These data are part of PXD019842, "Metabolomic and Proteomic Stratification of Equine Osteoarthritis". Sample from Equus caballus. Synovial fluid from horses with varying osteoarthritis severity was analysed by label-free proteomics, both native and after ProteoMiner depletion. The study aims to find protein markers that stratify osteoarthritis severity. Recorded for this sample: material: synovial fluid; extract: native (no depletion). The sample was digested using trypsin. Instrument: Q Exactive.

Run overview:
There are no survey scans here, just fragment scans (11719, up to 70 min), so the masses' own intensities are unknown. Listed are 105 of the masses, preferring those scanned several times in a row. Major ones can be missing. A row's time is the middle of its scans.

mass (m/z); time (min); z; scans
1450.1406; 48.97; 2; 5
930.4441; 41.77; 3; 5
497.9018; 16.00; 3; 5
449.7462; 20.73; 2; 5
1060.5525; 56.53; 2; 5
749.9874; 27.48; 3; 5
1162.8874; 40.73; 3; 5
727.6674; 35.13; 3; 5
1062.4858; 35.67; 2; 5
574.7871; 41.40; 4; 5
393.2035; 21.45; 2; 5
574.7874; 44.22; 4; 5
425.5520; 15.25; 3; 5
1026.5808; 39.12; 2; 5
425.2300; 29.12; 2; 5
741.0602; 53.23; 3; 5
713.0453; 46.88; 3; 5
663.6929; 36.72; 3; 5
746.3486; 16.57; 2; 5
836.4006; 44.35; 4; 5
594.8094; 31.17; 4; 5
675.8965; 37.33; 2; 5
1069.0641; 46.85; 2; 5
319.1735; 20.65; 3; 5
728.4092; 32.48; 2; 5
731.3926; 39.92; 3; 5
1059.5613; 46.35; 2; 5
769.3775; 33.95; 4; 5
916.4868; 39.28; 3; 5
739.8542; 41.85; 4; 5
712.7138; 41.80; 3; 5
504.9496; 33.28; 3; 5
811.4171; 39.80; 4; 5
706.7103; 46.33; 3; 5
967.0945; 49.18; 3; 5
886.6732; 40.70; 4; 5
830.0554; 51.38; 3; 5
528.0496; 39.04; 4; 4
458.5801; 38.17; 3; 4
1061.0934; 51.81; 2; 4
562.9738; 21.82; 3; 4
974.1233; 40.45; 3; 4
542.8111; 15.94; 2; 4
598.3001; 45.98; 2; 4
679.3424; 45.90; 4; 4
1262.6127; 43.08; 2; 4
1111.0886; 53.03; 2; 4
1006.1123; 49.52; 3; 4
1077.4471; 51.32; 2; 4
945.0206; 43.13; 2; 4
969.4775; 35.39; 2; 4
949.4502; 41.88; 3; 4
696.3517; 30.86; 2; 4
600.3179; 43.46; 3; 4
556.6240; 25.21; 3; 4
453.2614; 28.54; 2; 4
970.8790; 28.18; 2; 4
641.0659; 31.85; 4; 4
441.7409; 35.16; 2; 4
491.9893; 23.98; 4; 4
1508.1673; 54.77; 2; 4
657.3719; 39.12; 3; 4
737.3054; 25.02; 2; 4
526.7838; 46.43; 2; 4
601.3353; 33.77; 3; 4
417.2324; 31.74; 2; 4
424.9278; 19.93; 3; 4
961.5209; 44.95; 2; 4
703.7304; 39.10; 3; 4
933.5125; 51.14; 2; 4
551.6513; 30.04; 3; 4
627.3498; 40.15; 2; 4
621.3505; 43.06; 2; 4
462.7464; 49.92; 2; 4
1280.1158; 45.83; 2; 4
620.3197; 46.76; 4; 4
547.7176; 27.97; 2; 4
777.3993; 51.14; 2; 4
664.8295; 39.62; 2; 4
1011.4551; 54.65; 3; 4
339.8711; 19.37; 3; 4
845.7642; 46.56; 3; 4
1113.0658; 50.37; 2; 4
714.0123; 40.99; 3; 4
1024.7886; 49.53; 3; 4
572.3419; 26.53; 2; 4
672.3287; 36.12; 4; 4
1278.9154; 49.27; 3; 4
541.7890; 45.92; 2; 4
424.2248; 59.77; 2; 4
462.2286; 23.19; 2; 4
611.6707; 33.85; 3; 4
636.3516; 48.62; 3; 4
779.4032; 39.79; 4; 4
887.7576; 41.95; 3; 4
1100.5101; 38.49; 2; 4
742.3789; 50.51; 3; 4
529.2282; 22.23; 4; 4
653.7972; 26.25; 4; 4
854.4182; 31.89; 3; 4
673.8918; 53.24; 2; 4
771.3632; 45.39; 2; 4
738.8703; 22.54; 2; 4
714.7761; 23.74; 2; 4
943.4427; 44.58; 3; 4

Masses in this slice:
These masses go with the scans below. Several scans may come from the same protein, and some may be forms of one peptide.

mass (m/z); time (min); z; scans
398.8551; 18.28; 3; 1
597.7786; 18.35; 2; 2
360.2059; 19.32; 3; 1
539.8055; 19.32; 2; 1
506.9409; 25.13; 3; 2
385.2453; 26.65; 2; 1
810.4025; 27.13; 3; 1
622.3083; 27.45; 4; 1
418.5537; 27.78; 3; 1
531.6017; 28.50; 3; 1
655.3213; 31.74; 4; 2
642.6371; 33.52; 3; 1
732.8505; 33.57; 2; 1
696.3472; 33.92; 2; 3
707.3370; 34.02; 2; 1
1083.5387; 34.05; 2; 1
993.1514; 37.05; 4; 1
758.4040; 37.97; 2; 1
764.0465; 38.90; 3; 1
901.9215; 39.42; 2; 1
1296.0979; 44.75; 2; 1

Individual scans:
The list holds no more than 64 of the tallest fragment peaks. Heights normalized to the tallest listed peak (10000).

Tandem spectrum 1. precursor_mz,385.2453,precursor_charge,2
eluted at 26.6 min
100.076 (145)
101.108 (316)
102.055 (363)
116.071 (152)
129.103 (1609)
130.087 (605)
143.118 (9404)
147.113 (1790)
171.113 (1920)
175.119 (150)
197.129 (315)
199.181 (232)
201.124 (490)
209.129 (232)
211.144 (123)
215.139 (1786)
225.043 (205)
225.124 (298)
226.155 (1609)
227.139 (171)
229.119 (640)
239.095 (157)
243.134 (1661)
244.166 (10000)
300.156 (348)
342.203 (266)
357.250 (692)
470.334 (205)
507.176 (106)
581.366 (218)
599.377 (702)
Ion assignments: 147.113: y_1 +K, 244.166: y_2 +P, 357.250: y_3 +I, 470.334: y_4 +I, 599.377: y_5 +E, 171.113: b_2 +AV, 300.156: b_3 +E, 129.103: y_1-H2O, 130.087: y_1-NH3, 226.155: y_2-H2O, 227.139: y_2-NH3, 581.366: y_5-H2O, 143.118: a_2, 201.124: internal VE-CO, 211.144: internal IP, 215.139: internal EI-CO, 225.124: internal EI-H2O, 229.119: internal VE, 243.134: internal EI, 342.203: internal VEI, 101.108: imm(K), 102.055: imm(E)
Hits:
1) AVEIIPK (firm)
Protein: Gelsolin (GSN, Q28372)

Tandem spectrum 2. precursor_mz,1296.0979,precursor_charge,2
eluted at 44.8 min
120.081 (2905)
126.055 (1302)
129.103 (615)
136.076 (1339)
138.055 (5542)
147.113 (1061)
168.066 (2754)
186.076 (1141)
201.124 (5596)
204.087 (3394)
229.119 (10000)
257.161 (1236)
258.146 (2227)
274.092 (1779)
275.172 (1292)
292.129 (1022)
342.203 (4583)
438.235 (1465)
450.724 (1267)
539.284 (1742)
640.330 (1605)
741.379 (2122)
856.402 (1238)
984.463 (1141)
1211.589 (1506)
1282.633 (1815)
Ion assignments: 147.113: y_1 +K, 275.172: y_2 +Q, 438.235: y_3 +Y, 539.284: y_4 +T, 640.330: y_5 +T, 741.379: y_6 +T, 856.402: y_7 +D, 984.463: y_8 +Q, 1211.589: y_10 +NL, 1282.633: y_11 +A, 229.119: b_2 +DL, 342.203: b_3 +L, 129.103: y_1-H2O, 257.161: y_2-H2O, 258.146: y_2-NH3, 201.124: a_2, 292.129: internal YQ, 120.081: imm(F), 136.076: imm(Y)
Hits:
1) DLLFSDDTEC(+57.02)LANLQDTTTYQK (firm)
Protein: Transferrin (TF, F6PKE1)

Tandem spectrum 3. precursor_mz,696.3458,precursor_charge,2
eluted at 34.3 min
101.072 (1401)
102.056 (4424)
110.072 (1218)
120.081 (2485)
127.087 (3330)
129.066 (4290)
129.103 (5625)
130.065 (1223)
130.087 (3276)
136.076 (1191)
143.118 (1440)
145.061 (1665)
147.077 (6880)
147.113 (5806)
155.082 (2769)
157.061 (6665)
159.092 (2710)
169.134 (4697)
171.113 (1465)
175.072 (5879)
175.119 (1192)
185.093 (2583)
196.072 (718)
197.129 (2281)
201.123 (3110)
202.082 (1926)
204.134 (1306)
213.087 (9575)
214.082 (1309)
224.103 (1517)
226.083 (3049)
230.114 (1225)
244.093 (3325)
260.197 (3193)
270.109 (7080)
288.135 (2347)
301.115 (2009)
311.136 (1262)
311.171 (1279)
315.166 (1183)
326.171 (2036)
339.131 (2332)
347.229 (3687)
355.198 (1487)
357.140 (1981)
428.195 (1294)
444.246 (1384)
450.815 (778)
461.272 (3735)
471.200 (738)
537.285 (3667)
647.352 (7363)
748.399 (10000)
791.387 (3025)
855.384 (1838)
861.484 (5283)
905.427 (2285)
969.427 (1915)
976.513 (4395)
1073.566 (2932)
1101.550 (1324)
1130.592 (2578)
Ion assignments: 147.113: y_1 +K, 260.197: y_2 +L, 347.229: y_3 +S, 461.272: y_4 +N, 647.352: y_5 +W, 748.399: y_6 +T, 861.484: y_7 +L, 976.513: y_8 +D, 1073.566: y_9 +P, 537.285: y_9++, 1130.592: y_10 +G, 175.072: b_2 +SS, 129.103: y_1-H2O, 130.087: y_1-NH3, 444.246: y_4-NH3, 157.061: b_2-H2O, 244.093: b_3-H2O, 301.115: b_4-H2O, 147.077: a_2, 127.087: internal GP-CO, 145.061: internal SG, 155.082: internal GP, 185.093: internal PD-CO, 201.123: internal SL, 202.082: internal NS, 213.087: internal PD, 270.109: internal GPD, 288.135: internal TW, 315.166: internal NSL, 326.171: internal PDL, 357.140: internal SGPD, 159.092: imm(W)
Hits:
1) SSSGPDLTWNSLK (firm)
Protein: a variant or close relative of Serotransferrin (TF, P27425)

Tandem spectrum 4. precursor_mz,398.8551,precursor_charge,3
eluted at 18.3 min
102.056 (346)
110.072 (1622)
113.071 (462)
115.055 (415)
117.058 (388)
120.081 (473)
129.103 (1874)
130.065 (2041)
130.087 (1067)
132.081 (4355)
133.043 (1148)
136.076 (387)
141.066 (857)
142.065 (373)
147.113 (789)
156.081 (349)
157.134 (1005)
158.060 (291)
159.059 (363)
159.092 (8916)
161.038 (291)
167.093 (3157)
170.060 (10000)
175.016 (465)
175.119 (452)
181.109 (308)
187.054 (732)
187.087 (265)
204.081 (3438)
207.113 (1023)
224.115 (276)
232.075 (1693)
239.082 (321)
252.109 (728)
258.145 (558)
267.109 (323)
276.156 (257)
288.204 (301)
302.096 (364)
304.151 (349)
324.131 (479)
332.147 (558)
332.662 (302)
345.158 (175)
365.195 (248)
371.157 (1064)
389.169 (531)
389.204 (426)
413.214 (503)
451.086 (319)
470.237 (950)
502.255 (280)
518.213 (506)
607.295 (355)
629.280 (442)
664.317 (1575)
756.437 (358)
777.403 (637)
Ion assignments: 147.113: y_1 +K, 276.156: y_2 +E, 413.214: y_3 +H, 207.113: y_3++, 607.295: y_4 +H(+57.02), 304.151: y_4++, 664.317: y_5 +G, 332.662: y_5++, 777.403: y_6 +I, 389.204: y_6++, 129.103: y_1-H2O, 130.087: y_1-NH3, 258.145: y_2-H2O, 345.158: internal C(+57.02)AI, 365.195: internal IGH(+57.02), 389.169: internal GH(+57.02)H, 502.255: internal IGH(+57.02)H, 518.213: internal GH(+57.02)HE, 102.056: imm(E), 110.072: imm(H), 133.043: imm(C(cam)), 159.092: imm(W)
Hits:
1) WC(+57.02)AIGH(+57.02)HEK (tentative)
2) WC(+57.02)AIGHH(+57.02)EK (speculative)
Protein: Serotransferrin (TF, P27425), if the peptide is right

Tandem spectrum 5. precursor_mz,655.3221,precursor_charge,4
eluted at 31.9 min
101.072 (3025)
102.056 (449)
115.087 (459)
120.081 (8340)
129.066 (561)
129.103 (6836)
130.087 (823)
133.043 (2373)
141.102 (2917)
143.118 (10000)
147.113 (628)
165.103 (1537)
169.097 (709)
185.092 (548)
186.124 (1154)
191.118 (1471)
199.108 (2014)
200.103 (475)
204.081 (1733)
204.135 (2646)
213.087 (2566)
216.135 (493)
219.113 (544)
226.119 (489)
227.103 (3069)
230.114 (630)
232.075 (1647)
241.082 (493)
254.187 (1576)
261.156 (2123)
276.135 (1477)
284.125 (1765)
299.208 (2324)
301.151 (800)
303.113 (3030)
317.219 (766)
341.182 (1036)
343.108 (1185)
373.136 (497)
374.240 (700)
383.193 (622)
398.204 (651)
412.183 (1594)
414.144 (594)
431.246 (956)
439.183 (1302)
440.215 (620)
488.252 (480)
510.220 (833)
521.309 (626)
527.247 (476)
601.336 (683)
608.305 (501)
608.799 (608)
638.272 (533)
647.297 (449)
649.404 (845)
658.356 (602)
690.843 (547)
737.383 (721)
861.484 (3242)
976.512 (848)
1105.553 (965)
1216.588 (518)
Ion assignments: nothing assigned
Hits: unassigned

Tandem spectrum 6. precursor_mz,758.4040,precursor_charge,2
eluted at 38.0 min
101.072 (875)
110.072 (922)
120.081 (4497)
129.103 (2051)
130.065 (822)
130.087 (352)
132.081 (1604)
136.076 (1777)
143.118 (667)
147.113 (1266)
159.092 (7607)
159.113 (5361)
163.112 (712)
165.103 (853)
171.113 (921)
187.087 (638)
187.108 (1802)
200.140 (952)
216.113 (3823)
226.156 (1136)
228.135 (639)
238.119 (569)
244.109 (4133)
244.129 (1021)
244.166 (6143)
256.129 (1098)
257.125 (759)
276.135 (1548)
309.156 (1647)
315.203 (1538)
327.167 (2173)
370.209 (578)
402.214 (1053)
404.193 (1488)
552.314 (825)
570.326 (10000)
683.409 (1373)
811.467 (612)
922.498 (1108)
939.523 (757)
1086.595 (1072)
Ion assignments: 147.113: y_1 +K, 244.166: y_2 +P, 315.203: y_3 +A, 570.326: y_6 +PGT, 683.409: y_7 +I, 811.467: y_8 +Q, 939.523: y_9 +Q, 1086.595: y_10 +F, 187.108: b_2 +SV, 244.129: b_3 +G, 129.103: y_1-H2O, 130.087: y_1-NH3, 226.156: y_2-H2O, 552.314: y_6-H2O, 922.498: y_9-NH3, 159.113: a_2, 216.113: internal GW-CO, 238.119: internal PGT-H2O, 244.109: internal GW, 256.129: internal PGT, 257.125: internal QQ, 276.135: internal FQ, 327.167: internal PGTA, 370.209: internal QQI, 404.193: internal FQQ, 101.072: imm(Q), 120.081: imm(F), 159.092: imm(W)
Hits:
1) SVGWFQQIPGTAPK (firm)
Protein: Immmunoglobulin lambda light chain variable region (IGL, A0A0A1E6K4)

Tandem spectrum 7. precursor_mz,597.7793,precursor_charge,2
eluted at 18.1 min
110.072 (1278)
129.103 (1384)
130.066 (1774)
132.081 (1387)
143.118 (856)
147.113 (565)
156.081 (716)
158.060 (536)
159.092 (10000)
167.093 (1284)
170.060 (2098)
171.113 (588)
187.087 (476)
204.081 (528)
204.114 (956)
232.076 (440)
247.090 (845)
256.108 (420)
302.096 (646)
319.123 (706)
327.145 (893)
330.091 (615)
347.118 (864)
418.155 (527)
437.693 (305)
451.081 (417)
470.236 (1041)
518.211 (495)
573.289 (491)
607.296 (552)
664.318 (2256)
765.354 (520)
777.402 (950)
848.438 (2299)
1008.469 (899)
Ion assignments: 147.113: y_1 +K, 470.236: y_3 +H(+57.02)E, 607.296: y_4 +H, 664.318: y_5 +G, 777.402: y_6 +I, 848.438: y_7 +A, 1008.469: y_8 +C(+57.02), 347.118: b_2 +WC(+57.02), 418.155: b_3 +A, 129.103: y_1-H2O, 319.123: a_2, 143.118: internal IG-CO, 171.113: internal IG, 204.081: internal C(+57.02)A-CO, 232.076: internal C(+57.02)A, 518.211: internal GHH(+57.02)E, 110.072: imm(H), 159.092: imm(W)
Hits:
1) WC(+57.02)AIGHH(+57.02)EK (tentative)
2) WC(+57.02)AIGHHE(+57.02)K (speculative)
Protein: Serotransferrin (TF, P27425), if the peptide is right

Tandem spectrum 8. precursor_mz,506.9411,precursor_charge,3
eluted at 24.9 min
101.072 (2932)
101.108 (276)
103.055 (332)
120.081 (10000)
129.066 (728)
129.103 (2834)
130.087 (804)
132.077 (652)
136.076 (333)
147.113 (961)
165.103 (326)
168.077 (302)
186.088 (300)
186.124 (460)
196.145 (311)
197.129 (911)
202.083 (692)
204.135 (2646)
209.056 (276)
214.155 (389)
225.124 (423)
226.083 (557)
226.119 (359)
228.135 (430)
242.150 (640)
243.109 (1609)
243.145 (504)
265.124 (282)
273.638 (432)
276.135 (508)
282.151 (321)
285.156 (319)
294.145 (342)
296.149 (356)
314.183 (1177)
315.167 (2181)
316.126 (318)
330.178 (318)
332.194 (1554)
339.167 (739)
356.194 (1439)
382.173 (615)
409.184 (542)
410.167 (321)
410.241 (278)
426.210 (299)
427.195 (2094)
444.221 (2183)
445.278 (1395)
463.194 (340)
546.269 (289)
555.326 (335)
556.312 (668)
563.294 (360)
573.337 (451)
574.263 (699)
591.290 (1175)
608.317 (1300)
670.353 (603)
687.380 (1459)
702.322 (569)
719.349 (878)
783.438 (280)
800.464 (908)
Ion assignments: 147.113: y_1 +K, 204.135: y_2 +G, 332.194: y_3 +Q, 445.278: y_4 +L, 573.337: y_5 +Q, 687.380: y_6 +N, 800.464: y_7 +L, 243.145: b_2 +KN, 330.178: b_3 +S, 444.221: b_4 +N, 591.290: b_5 +F, 296.149: b_5++, 719.349: b_6 +Q, 129.103: y_1-H2O, 130.087: y_1-NH3, 186.124: y_2-H2O, 314.183: y_3-H2O, 315.167: y_3-NH3, 556.312: y_5-NH3, 670.353: y_6-NH3, 783.438: y_7-NH3, 226.119: b_2-NH3, 426.210: b_4-H2O, 427.195: b_4-NH3, 574.263: b_5-NH3, 702.322: b_6-NH3, 101.108: a_1, 563.294: a_5, 186.088: internal QG, 202.083: internal NS, 214.155: internal QL-CO, 228.135: internal LN, 242.150: internal QL, 243.109: internal NQ, 276.135: internal FQ, 316.126: internal NSN, 356.194: internal QLN, 463.194: internal NSNF, 101.072: imm(Q), 120.081: imm(F)
Hits:
1) KNSNFQLNQLQGK (firm)
Protein: Serotransferrin (TF, P27425)

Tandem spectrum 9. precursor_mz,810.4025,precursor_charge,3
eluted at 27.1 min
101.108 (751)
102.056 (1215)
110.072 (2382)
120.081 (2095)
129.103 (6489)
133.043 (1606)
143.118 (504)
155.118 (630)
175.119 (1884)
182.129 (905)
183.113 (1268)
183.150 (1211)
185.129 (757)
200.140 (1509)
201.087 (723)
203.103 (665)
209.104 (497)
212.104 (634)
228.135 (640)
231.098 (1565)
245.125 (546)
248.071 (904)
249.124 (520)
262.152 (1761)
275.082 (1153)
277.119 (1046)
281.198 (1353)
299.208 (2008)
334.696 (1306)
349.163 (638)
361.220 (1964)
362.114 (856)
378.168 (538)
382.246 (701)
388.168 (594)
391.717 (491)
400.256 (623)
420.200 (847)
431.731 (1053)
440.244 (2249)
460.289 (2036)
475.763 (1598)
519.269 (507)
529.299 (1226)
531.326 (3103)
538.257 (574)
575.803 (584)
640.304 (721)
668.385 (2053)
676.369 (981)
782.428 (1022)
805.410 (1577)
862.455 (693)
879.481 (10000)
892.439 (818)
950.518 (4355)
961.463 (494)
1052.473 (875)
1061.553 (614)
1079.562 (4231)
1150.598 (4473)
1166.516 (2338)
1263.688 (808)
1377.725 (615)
Ion assignments: 175.119: y_1 +R, 262.152: y_2 +S, 361.220: y_3 +V, 460.289: y_4 +V, 531.326: y_5 +A, 668.385: y_6 +H, 334.696: y_6++, 782.428: y_7 +N, 391.717: y_7++, 879.481: y_8 +P, 440.244: y_8++, 950.518: y_9 +A, 475.763: y_9++, 1079.562: y_10 +E, 1150.598: y_11 +A, 575.803: y_11++, 1263.688: y_12 +L, 1377.725: y_13 +N, 200.140: b_2 +KA, 299.208: b_3 +V, 400.256: b_4 +T, 529.299: b_5 +E, 676.369: b_6 +F, 805.410: b_7 +E, 892.439: b_8 +S, 1052.473: b_9 +C(+57.02), 1166.516: b_10 +N, 640.304: b_11++ +L, 245.125: y_2-NH3, 862.455: y_8-NH3, 431.731: y_8-NH3++, 1061.553: y_10-H2O, 182.129: b_2-H2O, 183.113: b_2-NH3, 281.198: b_3-H2O, 382.246: b_4-H2O, 101.108: a_1, 185.129: internal LA, 201.087: internal AE, 203.103: internal TE-CO, 209.104: internal HA, 212.104: internal PN, 228.135: internal NL, 231.098: internal TE, 248.071: internal SC(+57.02), 249.124: internal EF-CO, 275.082: internal C(+57.02)N, 277.119: internal EF, 349.163: internal PNH, 362.114: internal SC(+57.02)N, 378.168: internal TEF, 388.168: internal C(+57.02)NL, 420.200: internal APNH, 519.269: internal PNHAV, 102.056: imm(E), 110.072: imm(H), 120.081: imm(F), 133.043: imm(C(cam))
Hits:
1) KAVTEFESC(+57.02)NLAEAPNHAVVSR (firm)
Protein: Transferrin (O97973)

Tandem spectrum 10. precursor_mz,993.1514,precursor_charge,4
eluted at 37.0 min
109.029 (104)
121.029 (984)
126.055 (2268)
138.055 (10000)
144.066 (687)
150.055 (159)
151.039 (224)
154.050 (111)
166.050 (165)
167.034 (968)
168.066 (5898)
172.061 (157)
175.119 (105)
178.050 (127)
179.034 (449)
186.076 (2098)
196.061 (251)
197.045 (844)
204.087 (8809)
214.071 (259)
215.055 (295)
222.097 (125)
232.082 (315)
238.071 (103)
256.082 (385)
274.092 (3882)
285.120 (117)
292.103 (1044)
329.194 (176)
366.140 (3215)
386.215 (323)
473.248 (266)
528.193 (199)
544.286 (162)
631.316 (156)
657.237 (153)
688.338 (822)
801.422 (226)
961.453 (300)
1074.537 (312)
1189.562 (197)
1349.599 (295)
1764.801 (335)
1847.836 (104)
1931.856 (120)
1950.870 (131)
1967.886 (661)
Ion assignments: 175.119: y_1 +R, 329.194: y_3 +PG, 386.215: y_4 +G, 473.248: y_5 +S, 544.286: y_6 +A, 631.316: y_7 +S, 688.338: y_8 +G, 801.422: y_9 +I, 961.453: y_10 +C(+57.02), 1074.537: y_11 +L, 1189.562: y_12 +D, 1349.599: y_13 +C(+57.02), 285.120: b_3-H2O, 138.055: HexNAc fragment oxonium, 144.066: HexNAc fragment oxonium, 168.066: HexNAc-2H2O oxonium, 186.076: HexNAc-H2O oxonium, 204.087: HexNAc oxonium, 274.092: NeuAc-H2O oxonium, 292.103: NeuAc oxonium, 366.140: HexHexNAc oxonium, 528.193: Hex2HexNAc oxonium, 657.237: HexHexNAcNeuAc oxonium, 1764.801: Y0, 1967.886: Y1
Hits:
1) N(+2204.77)STLC(+57.02)DLC(+57.02)IGSASGPGR (good)
Protein: Transferrin (O97977)

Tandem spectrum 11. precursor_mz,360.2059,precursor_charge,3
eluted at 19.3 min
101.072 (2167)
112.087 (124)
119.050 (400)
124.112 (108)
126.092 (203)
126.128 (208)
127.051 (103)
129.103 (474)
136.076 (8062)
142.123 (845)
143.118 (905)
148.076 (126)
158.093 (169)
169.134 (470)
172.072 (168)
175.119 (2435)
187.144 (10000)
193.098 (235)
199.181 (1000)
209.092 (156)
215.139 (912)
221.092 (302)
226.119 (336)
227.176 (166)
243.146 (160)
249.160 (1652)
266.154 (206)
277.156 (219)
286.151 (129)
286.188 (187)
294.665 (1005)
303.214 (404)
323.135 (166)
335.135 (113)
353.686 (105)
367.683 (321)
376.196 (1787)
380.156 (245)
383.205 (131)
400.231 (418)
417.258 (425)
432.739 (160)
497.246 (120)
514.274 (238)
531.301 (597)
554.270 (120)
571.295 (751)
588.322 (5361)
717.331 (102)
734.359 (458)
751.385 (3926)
Ion assignments: 175.119: y_1 +R, 303.214: y_2 +K, 417.258: y_3 +N, 531.301: y_4 +N, 266.154: y_4++, 588.322: y_5 +G, 294.665: y_5++, 751.385: y_6 +Y, 376.196: y_6++, 432.739: y_7++ +I, 215.139: b_2 +TL, 158.093: y_1-NH3, 286.188: y_2-NH3, 400.231: y_3-NH3, 514.274: y_4-NH3, 571.295: y_5-NH3, 286.151: y_5-NH3++, 734.359: y_6-NH3, 367.683: y_6-NH3++, 187.144: a_2, 172.072: internal GN, 193.098: internal YG-CO, 199.181: internal LI-CO, 221.092: internal YG, 227.176: internal LI, 243.146: internal NK, 249.160: internal IY-CO, 277.156: internal IY, 335.135: internal YGN, 112.087: imm(R-NH3), 136.076: imm(Y)
Hits:
1) TLIYGNNKR (firm)
Protein: Immmunoglobulin lambda light chain variable region (IGL, A0A0A1E6K4)

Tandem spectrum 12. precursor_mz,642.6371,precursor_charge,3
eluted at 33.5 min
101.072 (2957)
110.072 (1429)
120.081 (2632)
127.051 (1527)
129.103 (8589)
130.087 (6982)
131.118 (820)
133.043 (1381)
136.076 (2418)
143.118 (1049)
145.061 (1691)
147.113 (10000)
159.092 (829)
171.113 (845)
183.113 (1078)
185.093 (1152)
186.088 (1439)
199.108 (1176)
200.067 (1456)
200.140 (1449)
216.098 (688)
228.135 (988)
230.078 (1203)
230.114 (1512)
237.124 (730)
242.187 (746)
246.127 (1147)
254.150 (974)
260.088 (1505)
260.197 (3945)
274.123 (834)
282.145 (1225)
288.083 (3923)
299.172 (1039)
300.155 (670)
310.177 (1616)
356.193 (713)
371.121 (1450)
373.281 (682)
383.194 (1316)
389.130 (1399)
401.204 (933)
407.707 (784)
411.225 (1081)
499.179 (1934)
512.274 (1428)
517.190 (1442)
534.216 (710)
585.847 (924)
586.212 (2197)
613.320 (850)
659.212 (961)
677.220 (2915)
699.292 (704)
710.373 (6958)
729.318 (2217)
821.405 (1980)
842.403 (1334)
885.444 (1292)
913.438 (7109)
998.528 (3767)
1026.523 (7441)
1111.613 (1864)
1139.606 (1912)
Ion assignments: 147.113: y_1 +K, 310.177: y_2 +Y, 411.225: y_3 +T, 512.274: y_4 +T, 613.320: y_5 +T, 710.373: y_6 +P, 288.083: b_2 +(+57.02)-DD, 389.130: b_3 +T, 517.190: b_4 +Q, 677.220: b_5 +C(+57.02), 129.103: y_1-H2O, 130.087: y_1-NH3, 821.405: y_7-NH3, 371.121: b_3-H2O, 499.179: b_4-H2O, 659.212: b_5-H2O, 145.061: a_1, 260.088: a_2, 282.145: internal PTT-H2O, 299.172: internal LAN, 300.155: internal PTT, 356.193: internal NLQ, 401.204: internal PTTT, 101.072: imm(Q), 133.043: imm(C(cam)), 136.076: imm(Y)
Hits:
1) (+57.02)-DDTQC(+57.02)LANLQPTTTYK (fair)
Protein: Serotransferrin (TF, P27425), if the peptide is right

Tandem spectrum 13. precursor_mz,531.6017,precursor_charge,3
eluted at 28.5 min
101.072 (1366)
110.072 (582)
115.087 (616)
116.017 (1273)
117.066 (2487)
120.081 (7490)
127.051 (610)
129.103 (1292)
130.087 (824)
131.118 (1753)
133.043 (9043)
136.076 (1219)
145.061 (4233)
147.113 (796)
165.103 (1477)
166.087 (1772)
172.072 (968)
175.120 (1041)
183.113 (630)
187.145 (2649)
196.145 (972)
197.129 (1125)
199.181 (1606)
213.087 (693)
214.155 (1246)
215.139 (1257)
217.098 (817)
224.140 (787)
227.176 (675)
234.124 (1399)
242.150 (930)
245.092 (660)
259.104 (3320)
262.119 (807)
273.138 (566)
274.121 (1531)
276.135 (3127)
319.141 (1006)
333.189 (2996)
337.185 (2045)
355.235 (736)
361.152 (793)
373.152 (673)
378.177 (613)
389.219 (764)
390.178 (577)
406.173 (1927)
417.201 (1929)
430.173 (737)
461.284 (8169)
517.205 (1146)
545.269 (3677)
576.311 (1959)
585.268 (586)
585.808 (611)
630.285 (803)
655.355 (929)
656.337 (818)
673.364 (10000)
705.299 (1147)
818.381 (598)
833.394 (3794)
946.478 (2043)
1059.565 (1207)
Ion assignments: 147.113: y_1 +K, 461.284: y_4 +GTR, 576.311: y_5 +D, 673.364: y_6 +P, 337.185: y_6++, 833.394: y_7 +C(+57.02), 417.201: y_7++, 946.478: y_8 +L, 1059.565: y_9 +L, 145.061: b_2 +SG, 259.104: b_3 +N, 406.173: b_4 +F, 129.103: y_1-H2O, 130.087: y_1-NH3, 655.355: y_6-H2O, 656.337: y_6-NH3, 585.808: y_10-NH3++, 127.051: b_2-H2O, 517.205: b_5-NH3, 630.285: b_6-NH3, 117.066: a_2, 378.177: a_4, 172.072: internal GN, 199.181: internal LL-CO, 213.087: internal PD, 214.155: internal QL-CO, 227.176: internal LL, 234.124: internal NF-CO, 242.150: internal QL, 262.119: internal NF, 274.121: internal LC(+57.02), 276.135: internal FQ, 319.141: internal GNF, 355.235: internal QLL, 389.219: internal FQL, 390.178: internal NFQ, 101.072: imm(Q), 120.081: imm(F), 133.043: imm(C(cam))
Hits:
1) SGNFQLLC(+57.02)PDGTRK (firm)
Protein: Transferrin (O97973)

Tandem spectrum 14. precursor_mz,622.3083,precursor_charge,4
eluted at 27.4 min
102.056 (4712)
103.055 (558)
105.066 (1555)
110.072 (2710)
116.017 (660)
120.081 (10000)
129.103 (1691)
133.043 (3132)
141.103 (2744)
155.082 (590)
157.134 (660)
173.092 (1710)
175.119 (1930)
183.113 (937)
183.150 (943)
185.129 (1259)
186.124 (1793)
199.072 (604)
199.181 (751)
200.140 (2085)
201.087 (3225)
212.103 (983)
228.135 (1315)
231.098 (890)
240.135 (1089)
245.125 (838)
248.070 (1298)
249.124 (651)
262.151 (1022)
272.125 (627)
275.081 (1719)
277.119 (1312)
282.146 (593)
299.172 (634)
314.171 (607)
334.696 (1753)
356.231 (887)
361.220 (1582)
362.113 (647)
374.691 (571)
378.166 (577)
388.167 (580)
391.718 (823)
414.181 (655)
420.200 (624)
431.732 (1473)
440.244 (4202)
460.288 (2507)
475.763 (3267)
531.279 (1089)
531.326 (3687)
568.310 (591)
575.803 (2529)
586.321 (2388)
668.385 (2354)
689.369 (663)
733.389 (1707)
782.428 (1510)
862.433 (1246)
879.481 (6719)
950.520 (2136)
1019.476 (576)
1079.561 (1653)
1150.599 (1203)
Against scan 9, the neutral mass is about 57.02 Da heavier. Shared peaks include that scan's y_7++, y_8, y_8++, y_9, y_9++, y_10, y_11 and y_11++. Shifted by that mass: scan 9's b_3 to 356.231, b_5 to 586.321, b_6 to 733.389, b_7 to 862.433.
Ion assignments: 175.119: y_1 +R, 262.151: y_2 +S, 361.220: y_3 +V, 460.288: y_4 +V, 531.326: y_5 +A, 668.385: y_6 +H, 334.696: y_6++, 782.428: y_7 +N, 391.718: y_7++, 879.481: y_8 +P, 440.244: y_8++, 950.520: y_9 +A, 475.763: y_9++, 1079.561: y_10 +E, 1150.599: y_11 +A, 575.803: y_11++, 689.369: y_13++ +NL, 186.124: b_1 +(+57.02)-K, 356.231: b_3 +AV, 586.321: b_5 +TE, 733.389: b_6 +F, 862.433: b_7 +E, 245.125: y_2-NH3, 431.732: y_8-NH3++, 531.279: y_10-H2O++, 240.135: b_2-NH3, 568.310: b_5-H2O, 157.134: internal LA-CO, 173.092: internal AE-CO, 185.129: internal LA, 200.140: internal NL-CO, 201.087: internal AE, 212.103: internal PN, 228.135: internal NL, 231.098: internal TE, 248.070: internal SC(+57.02), 249.124: internal EF-CO, 272.125: internal AEA, 275.081: internal C(+57.02)N, 277.119: internal EF, 299.172: internal NLA, 314.171: internal LAE, 362.113: internal SC(+57.02)N, 378.166: internal TEF, 388.167: internal C(+57.02)NL, 420.200: internal APNH, 102.056: imm(E), 110.072: imm(H), 120.081: imm(F), 133.043: imm(C(cam))
Hits:
1) (+57.02)-KAVTEFESC(+57.02)NLAEAPNHAVVSR (fair)
Protein: Transferrin (O97973), if the peptide is right

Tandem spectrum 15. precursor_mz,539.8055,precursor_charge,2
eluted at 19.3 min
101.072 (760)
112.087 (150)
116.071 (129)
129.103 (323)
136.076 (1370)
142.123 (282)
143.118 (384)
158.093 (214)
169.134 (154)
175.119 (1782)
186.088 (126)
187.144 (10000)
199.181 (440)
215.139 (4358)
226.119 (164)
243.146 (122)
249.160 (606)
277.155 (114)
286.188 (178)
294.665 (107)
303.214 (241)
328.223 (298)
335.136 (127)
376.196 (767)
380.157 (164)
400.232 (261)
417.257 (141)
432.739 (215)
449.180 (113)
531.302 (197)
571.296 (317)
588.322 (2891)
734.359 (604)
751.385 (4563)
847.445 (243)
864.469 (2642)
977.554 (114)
The same neutral mass as scan 11, at another charge and at about the same time. The peaks in common include that scan's y_2, y_3, y_4, y_5, y_5++, y_6, y_6++ and y_7++.
Ion assignments: 175.119: y_1 +R, 303.214: y_2 +K, 417.257: y_3 +N, 531.302: y_4 +N, 588.322: y_5 +G, 294.665: y_5++, 751.385: y_6 +Y, 376.196: y_6++, 864.469: y_7 +I, 432.739: y_7++, 977.554: y_8 +L, 215.139: b_2 +TL, 328.223: b_3 +I, 158.093: y_1-NH3, 286.188: y_2-NH3, 400.232: y_3-NH3, 571.296: y_5-NH3, 734.359: y_6-NH3, 847.445: y_7-NH3, 187.144: a_2, 243.146: internal NK, 249.160: internal IY-CO, 277.155: internal IY, 335.136: internal YGN, 449.180: internal YGNN, 112.087: imm(R-NH3), 136.076: imm(Y)
Hits:
1) TLIYGNNKR (firm)
Protein: Immmunoglobulin lambda light chain variable region (IGL, A0A0A1E6K4)

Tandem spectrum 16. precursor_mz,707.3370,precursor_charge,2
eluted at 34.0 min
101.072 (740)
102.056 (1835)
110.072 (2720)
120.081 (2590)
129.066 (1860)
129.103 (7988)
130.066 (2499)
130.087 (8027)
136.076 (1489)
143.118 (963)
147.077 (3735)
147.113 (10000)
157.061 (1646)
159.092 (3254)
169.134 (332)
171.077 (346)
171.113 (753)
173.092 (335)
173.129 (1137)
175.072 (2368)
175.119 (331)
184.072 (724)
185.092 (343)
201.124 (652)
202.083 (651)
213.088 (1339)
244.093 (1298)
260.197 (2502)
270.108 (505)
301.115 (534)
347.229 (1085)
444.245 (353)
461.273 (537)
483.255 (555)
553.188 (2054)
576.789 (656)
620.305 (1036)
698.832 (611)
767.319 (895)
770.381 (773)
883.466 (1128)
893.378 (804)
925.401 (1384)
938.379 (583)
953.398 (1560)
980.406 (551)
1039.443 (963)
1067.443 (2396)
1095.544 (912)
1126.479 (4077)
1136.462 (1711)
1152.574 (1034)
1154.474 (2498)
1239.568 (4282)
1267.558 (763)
Against scan 3, this peptide measures about 21.98 Da heavier. The peaks in common include scan 3's b_2, y_1, y_2, y_3 and y_4. Shifted by that mass: that scan's y_9 to 1095.544, y_10 to 1152.574.
Ion assignments: 147.113: y_1 +K, 260.197: y_2 +L, 347.229: y_3 +S, 461.273: y_4 +N, 1095.544: y_9, 1152.574: y_10 +G, 576.789: y_10++, 620.305: y_11++ +S, 175.072: b_2 +SS, 553.188: b_6, 767.319: b_8 +LT, 953.398: b_9 +W, 1067.443: b_10 +N, 1154.474: b_11 +S, 1267.558: b_12 +L, 129.103: y_1-H2O, 130.087: y_1-NH3, 444.245: y_4-NH3, 157.061: b_2-H2O, 244.093: b_3-H2O, 301.115: b_4-H2O, 1136.462: b_11-H2O, 147.077: a_2, 925.401: a_9, 1039.443: a_10, 1126.479: a_11, 1239.568: a_12, 173.129: internal SL-CO, 184.072: internal NS-H2O, 201.124: internal SL, 202.083: internal NS, 159.092: imm(W)
Hits:
1) SSSGPDLTWNSLK plus a sodium ion in place of a proton (+21.982 Da), site not determined (good)
Protein: a variant or close relative of Serotransferrin (TF, P27425)

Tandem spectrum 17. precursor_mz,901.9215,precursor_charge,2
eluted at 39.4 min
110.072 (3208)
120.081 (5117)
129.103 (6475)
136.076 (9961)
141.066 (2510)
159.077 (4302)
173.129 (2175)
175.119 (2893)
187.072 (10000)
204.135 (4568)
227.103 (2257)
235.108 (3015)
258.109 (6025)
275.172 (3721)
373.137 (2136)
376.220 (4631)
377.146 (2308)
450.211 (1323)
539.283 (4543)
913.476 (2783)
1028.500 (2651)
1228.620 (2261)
Ion assignments: 204.135: y_2 +GK, 275.172: y_3 +A, 376.220: y_4 +T, 539.283: y_5 +Y, 913.476: y_9, 1028.500: y_10 +D, 1228.620: y_12 +SL, 187.072: b_2 +GE, 258.109: b_3 +A, 373.137: b_4 +D, 129.103: y_1-H2O, 159.077: a_2, 377.146: internal DGGF, 120.081: imm(F), 136.076: imm(Y)
Hits:
1) GEADAMSLDGGFIYTAGK (firm)
Protein: Transferrin (TF, F6PKE1)

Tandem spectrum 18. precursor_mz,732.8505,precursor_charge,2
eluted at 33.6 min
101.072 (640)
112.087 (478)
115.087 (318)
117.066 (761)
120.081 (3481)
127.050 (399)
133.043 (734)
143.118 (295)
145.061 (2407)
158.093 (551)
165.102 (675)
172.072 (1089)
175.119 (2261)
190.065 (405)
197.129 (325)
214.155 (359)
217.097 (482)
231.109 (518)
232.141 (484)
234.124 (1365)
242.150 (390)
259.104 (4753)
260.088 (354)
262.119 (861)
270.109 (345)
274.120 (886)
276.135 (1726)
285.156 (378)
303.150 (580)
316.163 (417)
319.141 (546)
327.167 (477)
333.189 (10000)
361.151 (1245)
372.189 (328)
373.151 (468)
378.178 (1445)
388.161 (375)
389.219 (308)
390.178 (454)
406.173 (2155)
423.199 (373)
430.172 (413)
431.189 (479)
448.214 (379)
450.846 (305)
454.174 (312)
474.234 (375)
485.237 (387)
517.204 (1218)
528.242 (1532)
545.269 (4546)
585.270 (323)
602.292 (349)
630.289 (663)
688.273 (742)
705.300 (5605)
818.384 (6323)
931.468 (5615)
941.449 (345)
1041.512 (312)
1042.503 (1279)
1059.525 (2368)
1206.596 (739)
Relative to scan 13, this peptide measures about 128.10 Da lighter. The peaks in common include that scan's b_2, b_3 and b_4. Shifted by that mass: scan 13's y_4 to 333.189 (y_3 here), y_5 to 448.214 (y_4 here), y_6 to 545.269 (y_5 here), y_7 to 705.300 (y_6 here), y_8 to 818.384 (y_7 here).
Ion assignments: 175.119: y_1 +R, 333.189: y_3 +GT, 448.214: y_4 +D, 545.269: y_5 +P, 705.300: y_6 +C(+57.02), 818.384: y_7 +L, 931.468: y_8 +L, 1059.525: y_9 +Q, 1206.596: y_10 +F, 145.061: b_2 +SG, 259.104: b_3 +N, 406.173: b_4 +F, 158.093: y_1-NH3, 316.163: y_3-NH3, 431.189: y_4-NH3, 528.242: y_5-NH3, 688.273: y_6-NH3, 1041.512: y_9-H2O, 1042.503: y_9-NH3, 127.050: b_2-H2O, 388.161: b_4-H2O, 517.204: b_5-NH3, 630.289: b_6-NH3, 117.066: a_2, 231.109: a_3, 378.178: a_4, 172.072: internal GN, 214.155: internal QL-CO, 234.124: internal NF-CO, 242.150: internal QL, 262.119: internal NF, 270.109: internal PDG, 276.135: internal FQ, 319.141: internal GNF, 389.219: internal FQL, 390.178: internal NFQ, 101.072: imm(Q), 112.087: imm(R-NH3), 120.081: imm(F), 133.043: imm(C(cam))
Hits:
1) SGNFQLLC(+57.02)PDGTR (firm)
Protein: Transferrin (O97973)

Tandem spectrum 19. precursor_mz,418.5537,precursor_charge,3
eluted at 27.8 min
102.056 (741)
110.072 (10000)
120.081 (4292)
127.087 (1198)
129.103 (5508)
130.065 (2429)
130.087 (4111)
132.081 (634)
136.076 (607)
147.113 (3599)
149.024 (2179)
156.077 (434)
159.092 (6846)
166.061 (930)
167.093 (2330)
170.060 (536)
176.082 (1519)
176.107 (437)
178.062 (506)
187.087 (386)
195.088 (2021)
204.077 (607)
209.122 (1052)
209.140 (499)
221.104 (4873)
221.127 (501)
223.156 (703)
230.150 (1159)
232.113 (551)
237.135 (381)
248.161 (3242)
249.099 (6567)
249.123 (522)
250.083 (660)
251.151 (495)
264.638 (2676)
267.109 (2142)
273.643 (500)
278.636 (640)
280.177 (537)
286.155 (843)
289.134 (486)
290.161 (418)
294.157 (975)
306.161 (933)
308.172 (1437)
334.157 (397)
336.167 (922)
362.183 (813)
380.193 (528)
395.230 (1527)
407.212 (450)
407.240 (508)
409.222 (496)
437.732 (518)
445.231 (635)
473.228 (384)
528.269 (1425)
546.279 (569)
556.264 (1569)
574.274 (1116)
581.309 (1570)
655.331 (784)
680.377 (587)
Ion assignments: 147.113: y_1 +K, 248.161: y_2 +T, 395.230: y_3 +F, 581.309: y_4 +W, 680.377: y_5 +V, 409.222: y_6++ +H, 437.732: y_7++ +G, 267.109: b_2 +EH, 380.193: b_3 +I, 574.274: b_5 +GH, 129.103: y_1-H2O, 130.087: y_1-NH3, 230.150: y_2-H2O, 249.099: b_2-H2O, 362.183: b_3-H2O, 556.264: b_5-H2O, 278.636: b_5-H2O++, 655.331: b_6-H2O, 102.056: a_1, 546.279: a_5, 167.093: internal GH-CO, 195.088: internal GH, 209.140: internal HV-CO, 221.127: internal FT-CO, 223.156: internal HI-CO, 237.135: internal HV, 249.123: internal FT, 251.151: internal HI, 286.155: internal VW, 294.157: internal GHV, 306.161: internal WF-CO, 308.172: internal HIG, 334.157: internal WF, 407.240: internal IGHV, 445.231: internal HIGH, 110.072: imm(H), 120.081: imm(F), 159.092: imm(W)
Hits:
1) EHIGHVWFTK (firm)
Protein: Lipocalin/cytosolic fatty-acid binding domain-containing protein (LOC100050100, A0A9L0RPN5)

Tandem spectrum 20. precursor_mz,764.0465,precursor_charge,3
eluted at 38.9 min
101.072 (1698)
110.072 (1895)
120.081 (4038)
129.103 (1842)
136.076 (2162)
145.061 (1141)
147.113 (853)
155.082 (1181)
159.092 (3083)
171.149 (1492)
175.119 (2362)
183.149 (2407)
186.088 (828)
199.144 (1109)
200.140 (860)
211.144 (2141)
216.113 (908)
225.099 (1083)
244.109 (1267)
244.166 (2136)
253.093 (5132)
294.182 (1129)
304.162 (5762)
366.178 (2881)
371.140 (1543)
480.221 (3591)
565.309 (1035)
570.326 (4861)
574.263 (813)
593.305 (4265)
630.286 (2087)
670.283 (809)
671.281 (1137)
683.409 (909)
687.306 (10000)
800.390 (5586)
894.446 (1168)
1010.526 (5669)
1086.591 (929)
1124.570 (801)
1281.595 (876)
Ion assignments: 175.119: y_1 +R, 304.162: y_2 +E, 630.286: y_5 +PND, 687.306: y_6 +G, 800.390: y_7 +I, 1010.526: y_9 +PL, 1124.570: y_10 +N, 253.093: b_2 +DH, 366.178: b_3 +I, 480.221: b_4 +N, 593.305: b_5 +L, 894.446: b_8 +PGF, 670.283: y_6-NH3, 225.099: a_2, 565.309: a_5, 145.061: internal SG, 155.082: internal PG, 183.149: internal LP-CO, 186.088: internal GQ, 211.144: internal LP, 574.263: internal PGFSGQ, 101.072: imm(Q), 110.072: imm(H), 120.081: imm(F)
Hits:
1) DHINLPGFSGQNPLIGPNDER (firm)
Protein: Purine nucleoside phosphorylase (LOC100072592, F7AZD1)

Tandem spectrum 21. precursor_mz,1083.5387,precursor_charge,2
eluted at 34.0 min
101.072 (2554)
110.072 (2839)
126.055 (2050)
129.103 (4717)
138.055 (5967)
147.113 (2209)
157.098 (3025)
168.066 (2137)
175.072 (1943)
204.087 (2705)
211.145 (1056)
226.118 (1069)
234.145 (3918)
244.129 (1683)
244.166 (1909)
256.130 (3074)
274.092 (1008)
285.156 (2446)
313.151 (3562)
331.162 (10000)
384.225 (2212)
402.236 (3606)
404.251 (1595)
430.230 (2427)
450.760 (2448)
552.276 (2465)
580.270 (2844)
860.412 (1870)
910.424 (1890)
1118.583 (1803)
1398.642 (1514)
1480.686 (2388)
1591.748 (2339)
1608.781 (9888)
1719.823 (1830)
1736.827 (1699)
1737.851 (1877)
Ion assignments: 147.113: y_1 +K, 234.145: y_2 +S, 404.251: y_4 +GL, 1398.642: y_12, 1608.781: y_14 +PI, 1736.827: y_15 +Q, 175.072: b_2 +SS, 331.162: b_4 +VG, 430.230: b_5 +V, 910.424: b_17++, 129.103: y_1-H2O, 1591.748: y_14-NH3, 1719.823: y_15-NH3, 860.412: y_15-NH3++, 256.130: b_3-H2O, 313.151: b_4-H2O, 402.236: a_5, 157.098: internal VG, 211.145: internal PI, 226.118: internal QP, 244.129: internal SVG, 285.156: internal GVQ, 384.225: internal VGVQ, 101.072: imm(Q), 110.072: imm(H)
Hits:
1) SSVGVQPILNEHTFC(+57.02)AGLSK and a sodium ion in place of a proton (+21.982 Da), position not fixed by the fragments (tentative)
Protein: Haptoglobin (LOC100067869, F6XWM5), if the peptide is right

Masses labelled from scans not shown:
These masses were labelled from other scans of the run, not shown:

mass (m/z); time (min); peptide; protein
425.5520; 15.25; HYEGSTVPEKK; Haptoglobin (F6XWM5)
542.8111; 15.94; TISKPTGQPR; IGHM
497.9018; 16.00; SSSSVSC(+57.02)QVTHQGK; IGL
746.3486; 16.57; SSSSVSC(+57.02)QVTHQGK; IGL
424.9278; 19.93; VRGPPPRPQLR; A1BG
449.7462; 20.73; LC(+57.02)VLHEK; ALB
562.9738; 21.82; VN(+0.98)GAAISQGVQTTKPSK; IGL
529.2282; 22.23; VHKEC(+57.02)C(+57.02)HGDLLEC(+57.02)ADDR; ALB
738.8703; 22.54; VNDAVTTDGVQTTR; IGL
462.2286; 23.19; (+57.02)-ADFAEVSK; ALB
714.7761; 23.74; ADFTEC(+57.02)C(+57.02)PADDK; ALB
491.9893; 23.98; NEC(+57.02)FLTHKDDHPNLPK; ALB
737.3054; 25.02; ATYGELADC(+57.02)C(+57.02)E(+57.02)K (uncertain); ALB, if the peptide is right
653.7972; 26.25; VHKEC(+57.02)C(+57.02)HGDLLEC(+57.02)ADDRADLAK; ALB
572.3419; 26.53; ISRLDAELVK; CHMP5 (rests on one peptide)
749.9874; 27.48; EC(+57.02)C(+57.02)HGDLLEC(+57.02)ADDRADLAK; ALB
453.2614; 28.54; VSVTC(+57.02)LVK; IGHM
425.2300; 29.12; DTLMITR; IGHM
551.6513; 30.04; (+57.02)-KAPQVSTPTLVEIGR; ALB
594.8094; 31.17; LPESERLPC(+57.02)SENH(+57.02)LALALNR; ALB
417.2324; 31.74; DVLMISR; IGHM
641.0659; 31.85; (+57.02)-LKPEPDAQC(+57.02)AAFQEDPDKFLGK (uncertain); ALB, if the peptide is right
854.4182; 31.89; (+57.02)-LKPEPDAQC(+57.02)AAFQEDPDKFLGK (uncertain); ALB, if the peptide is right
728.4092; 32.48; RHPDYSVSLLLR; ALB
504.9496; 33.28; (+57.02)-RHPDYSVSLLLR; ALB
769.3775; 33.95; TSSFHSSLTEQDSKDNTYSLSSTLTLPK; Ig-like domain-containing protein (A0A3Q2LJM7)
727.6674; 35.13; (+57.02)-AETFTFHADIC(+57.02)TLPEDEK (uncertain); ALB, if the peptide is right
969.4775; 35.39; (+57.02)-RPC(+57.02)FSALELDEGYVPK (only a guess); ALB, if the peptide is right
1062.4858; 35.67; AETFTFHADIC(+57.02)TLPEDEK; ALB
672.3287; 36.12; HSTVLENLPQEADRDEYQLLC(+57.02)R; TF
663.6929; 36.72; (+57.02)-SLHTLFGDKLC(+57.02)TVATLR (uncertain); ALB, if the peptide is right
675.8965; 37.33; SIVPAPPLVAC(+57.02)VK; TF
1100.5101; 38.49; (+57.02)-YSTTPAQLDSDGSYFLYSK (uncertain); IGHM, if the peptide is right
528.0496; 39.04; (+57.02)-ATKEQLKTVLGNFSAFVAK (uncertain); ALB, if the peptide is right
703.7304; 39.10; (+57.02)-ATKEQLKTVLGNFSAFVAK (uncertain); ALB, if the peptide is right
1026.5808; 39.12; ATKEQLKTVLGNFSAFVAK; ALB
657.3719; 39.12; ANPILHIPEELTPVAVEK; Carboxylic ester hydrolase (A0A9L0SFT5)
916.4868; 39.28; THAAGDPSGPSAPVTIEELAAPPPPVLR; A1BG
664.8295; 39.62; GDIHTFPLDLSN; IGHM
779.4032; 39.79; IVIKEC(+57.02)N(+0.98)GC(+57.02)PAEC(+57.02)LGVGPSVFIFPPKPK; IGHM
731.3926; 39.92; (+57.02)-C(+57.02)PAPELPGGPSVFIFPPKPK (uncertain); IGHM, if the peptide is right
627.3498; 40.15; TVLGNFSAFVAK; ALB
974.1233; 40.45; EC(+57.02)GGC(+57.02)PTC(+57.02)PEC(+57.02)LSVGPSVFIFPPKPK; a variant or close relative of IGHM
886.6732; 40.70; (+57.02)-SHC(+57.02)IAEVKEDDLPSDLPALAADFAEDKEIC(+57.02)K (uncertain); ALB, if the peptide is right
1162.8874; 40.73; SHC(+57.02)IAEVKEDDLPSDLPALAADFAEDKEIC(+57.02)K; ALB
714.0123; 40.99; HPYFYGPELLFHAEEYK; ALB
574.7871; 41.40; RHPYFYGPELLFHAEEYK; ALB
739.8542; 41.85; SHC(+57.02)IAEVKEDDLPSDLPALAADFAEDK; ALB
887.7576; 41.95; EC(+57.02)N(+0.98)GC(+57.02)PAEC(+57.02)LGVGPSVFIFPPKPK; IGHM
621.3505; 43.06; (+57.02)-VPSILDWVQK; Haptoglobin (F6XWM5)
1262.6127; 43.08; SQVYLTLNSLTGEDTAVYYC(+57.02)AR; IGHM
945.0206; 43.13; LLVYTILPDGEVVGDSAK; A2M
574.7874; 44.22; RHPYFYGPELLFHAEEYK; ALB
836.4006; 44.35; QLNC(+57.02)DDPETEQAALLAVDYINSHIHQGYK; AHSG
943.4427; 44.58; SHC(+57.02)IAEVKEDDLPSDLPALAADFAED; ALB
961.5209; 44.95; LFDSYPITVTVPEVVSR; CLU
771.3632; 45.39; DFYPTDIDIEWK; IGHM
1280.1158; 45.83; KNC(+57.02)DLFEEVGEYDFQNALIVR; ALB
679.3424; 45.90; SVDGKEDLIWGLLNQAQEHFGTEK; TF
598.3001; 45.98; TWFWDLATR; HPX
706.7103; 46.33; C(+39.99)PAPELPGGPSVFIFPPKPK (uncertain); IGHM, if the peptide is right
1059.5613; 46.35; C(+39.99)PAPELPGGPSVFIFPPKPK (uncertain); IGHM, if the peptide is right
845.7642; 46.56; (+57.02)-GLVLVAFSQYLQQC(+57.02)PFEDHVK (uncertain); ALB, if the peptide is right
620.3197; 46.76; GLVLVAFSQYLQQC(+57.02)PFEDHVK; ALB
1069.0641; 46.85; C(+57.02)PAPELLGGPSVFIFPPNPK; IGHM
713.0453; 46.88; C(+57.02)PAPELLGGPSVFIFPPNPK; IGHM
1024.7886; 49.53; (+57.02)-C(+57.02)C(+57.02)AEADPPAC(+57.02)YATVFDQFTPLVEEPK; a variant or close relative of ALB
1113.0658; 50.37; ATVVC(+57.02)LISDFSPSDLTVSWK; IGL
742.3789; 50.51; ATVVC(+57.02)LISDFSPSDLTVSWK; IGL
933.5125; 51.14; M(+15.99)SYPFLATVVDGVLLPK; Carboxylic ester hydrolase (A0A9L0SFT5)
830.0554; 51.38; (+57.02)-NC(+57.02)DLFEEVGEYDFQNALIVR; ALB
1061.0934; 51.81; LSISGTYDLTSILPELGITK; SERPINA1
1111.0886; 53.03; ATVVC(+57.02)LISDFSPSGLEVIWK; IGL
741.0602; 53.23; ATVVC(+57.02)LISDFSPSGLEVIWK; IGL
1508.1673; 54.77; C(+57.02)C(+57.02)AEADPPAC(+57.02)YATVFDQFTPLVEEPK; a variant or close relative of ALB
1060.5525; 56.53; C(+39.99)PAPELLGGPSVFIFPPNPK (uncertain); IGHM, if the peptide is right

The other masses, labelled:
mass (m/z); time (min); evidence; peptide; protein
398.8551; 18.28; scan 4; WC(+57.02)AIGH(+57.02)HEK (uncertain); TF, if the peptide is right
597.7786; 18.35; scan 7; WC(+57.02)AIGHH(+57.02)EK (uncertain); TF, if the peptide is right
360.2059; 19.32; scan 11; TLIYGNNKR; IGL
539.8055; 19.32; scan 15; TLIYGNNKR; IGL
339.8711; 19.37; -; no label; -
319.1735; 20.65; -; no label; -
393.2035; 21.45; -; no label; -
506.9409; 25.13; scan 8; KNSNFQLNQLQGK; TF
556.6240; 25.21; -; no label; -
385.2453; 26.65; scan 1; AVEIIPK; GSN
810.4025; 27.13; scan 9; KAVTEFESC(+57.02)NLAEAPNHAVVSR; Transferrin (O97973)
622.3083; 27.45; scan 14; (+57.02)-KAVTEFESC(+57.02)NLAEAPNHAVVSR (uncertain); Transferrin (O97973), if the peptide is right
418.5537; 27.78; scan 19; EHIGHVWFTK; Lipocalin/cytosolic fatty-acid binding domain-containing protein (A0A9L0RPN5)
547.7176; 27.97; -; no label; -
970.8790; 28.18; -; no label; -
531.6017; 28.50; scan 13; SGNFQLLC(+57.02)PDGTRK; Transferrin (O97973)
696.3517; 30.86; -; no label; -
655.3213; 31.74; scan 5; no label; -
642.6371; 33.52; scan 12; (+57.02)-DDTQC(+57.02)LANLQPTTTYK (uncertain); TF, if the peptide is right
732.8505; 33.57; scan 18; SGNFQLLC(+57.02)PDGTR; Transferrin (O97973)
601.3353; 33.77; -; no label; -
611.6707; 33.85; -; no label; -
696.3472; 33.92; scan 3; SSSGPDLTWNSLK; a variant or close relative of TF
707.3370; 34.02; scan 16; SSSGPDLTWNSLK with a sodium ion in place of a proton (+21.982 Da) (unlocalised); a variant or close relative of TF
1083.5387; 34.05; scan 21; SSVGVQPILNEHTFC(+57.02)AGLSK with a sodium ion in place of a proton (+21.982 Da) (unlocalised) (only a guess); Haptoglobin (F6XWM5), if the peptide is right
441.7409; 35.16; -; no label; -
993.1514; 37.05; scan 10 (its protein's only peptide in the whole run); N(+2204.77)STLC(+57.02)DLC(+57.02)IGSASGPGR; Transferrin (O97977) (rests on one peptide)
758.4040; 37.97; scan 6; SVGWFQQIPGTAPK; IGL
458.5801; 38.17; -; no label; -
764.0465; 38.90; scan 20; DHINLPGFSGQNPLIGPNDER; Purine nucleoside phosphorylase (F7AZD1)
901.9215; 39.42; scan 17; GEADAMSLDGGFIYTAGK; Transferrin (F6PKE1)
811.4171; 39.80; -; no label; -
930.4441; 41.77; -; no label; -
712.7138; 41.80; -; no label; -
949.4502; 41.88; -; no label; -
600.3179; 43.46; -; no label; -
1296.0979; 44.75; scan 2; DLLFSDDTEC(+57.02)LANLQDTTTYQK; Transferrin (F6PKE1)
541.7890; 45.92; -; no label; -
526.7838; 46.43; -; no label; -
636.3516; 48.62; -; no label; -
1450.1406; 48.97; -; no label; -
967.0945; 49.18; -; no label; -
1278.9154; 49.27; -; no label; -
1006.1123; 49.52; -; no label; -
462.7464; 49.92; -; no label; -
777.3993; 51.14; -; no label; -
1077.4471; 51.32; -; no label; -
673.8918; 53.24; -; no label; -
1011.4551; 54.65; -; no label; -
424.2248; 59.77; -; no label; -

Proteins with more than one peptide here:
- Scans 2 and 17: 2 peptides of Transferrin (TF, F6PKE1). These scans cover residues 353-370 and 605-626 of its 656 residues.
- Scans 3, 8 and 16: 2 peptides of Serotransferrin (TF, P27425) or of its close relatives. Scans 4, 7 and 12 may belong here too.
- Scans 6, 11 and 15: 2 peptides of Immmunoglobulin lambda light chain variable region (IGL, A0A0A1E6K4). These scans cover residues 53-75 of its 225 residues.
- Scans 9, 13 and 18: 3 peptides of Transferrin (O97973). These scans cover residues 12-46 of its 61 residues. Scan 14 may belong here too.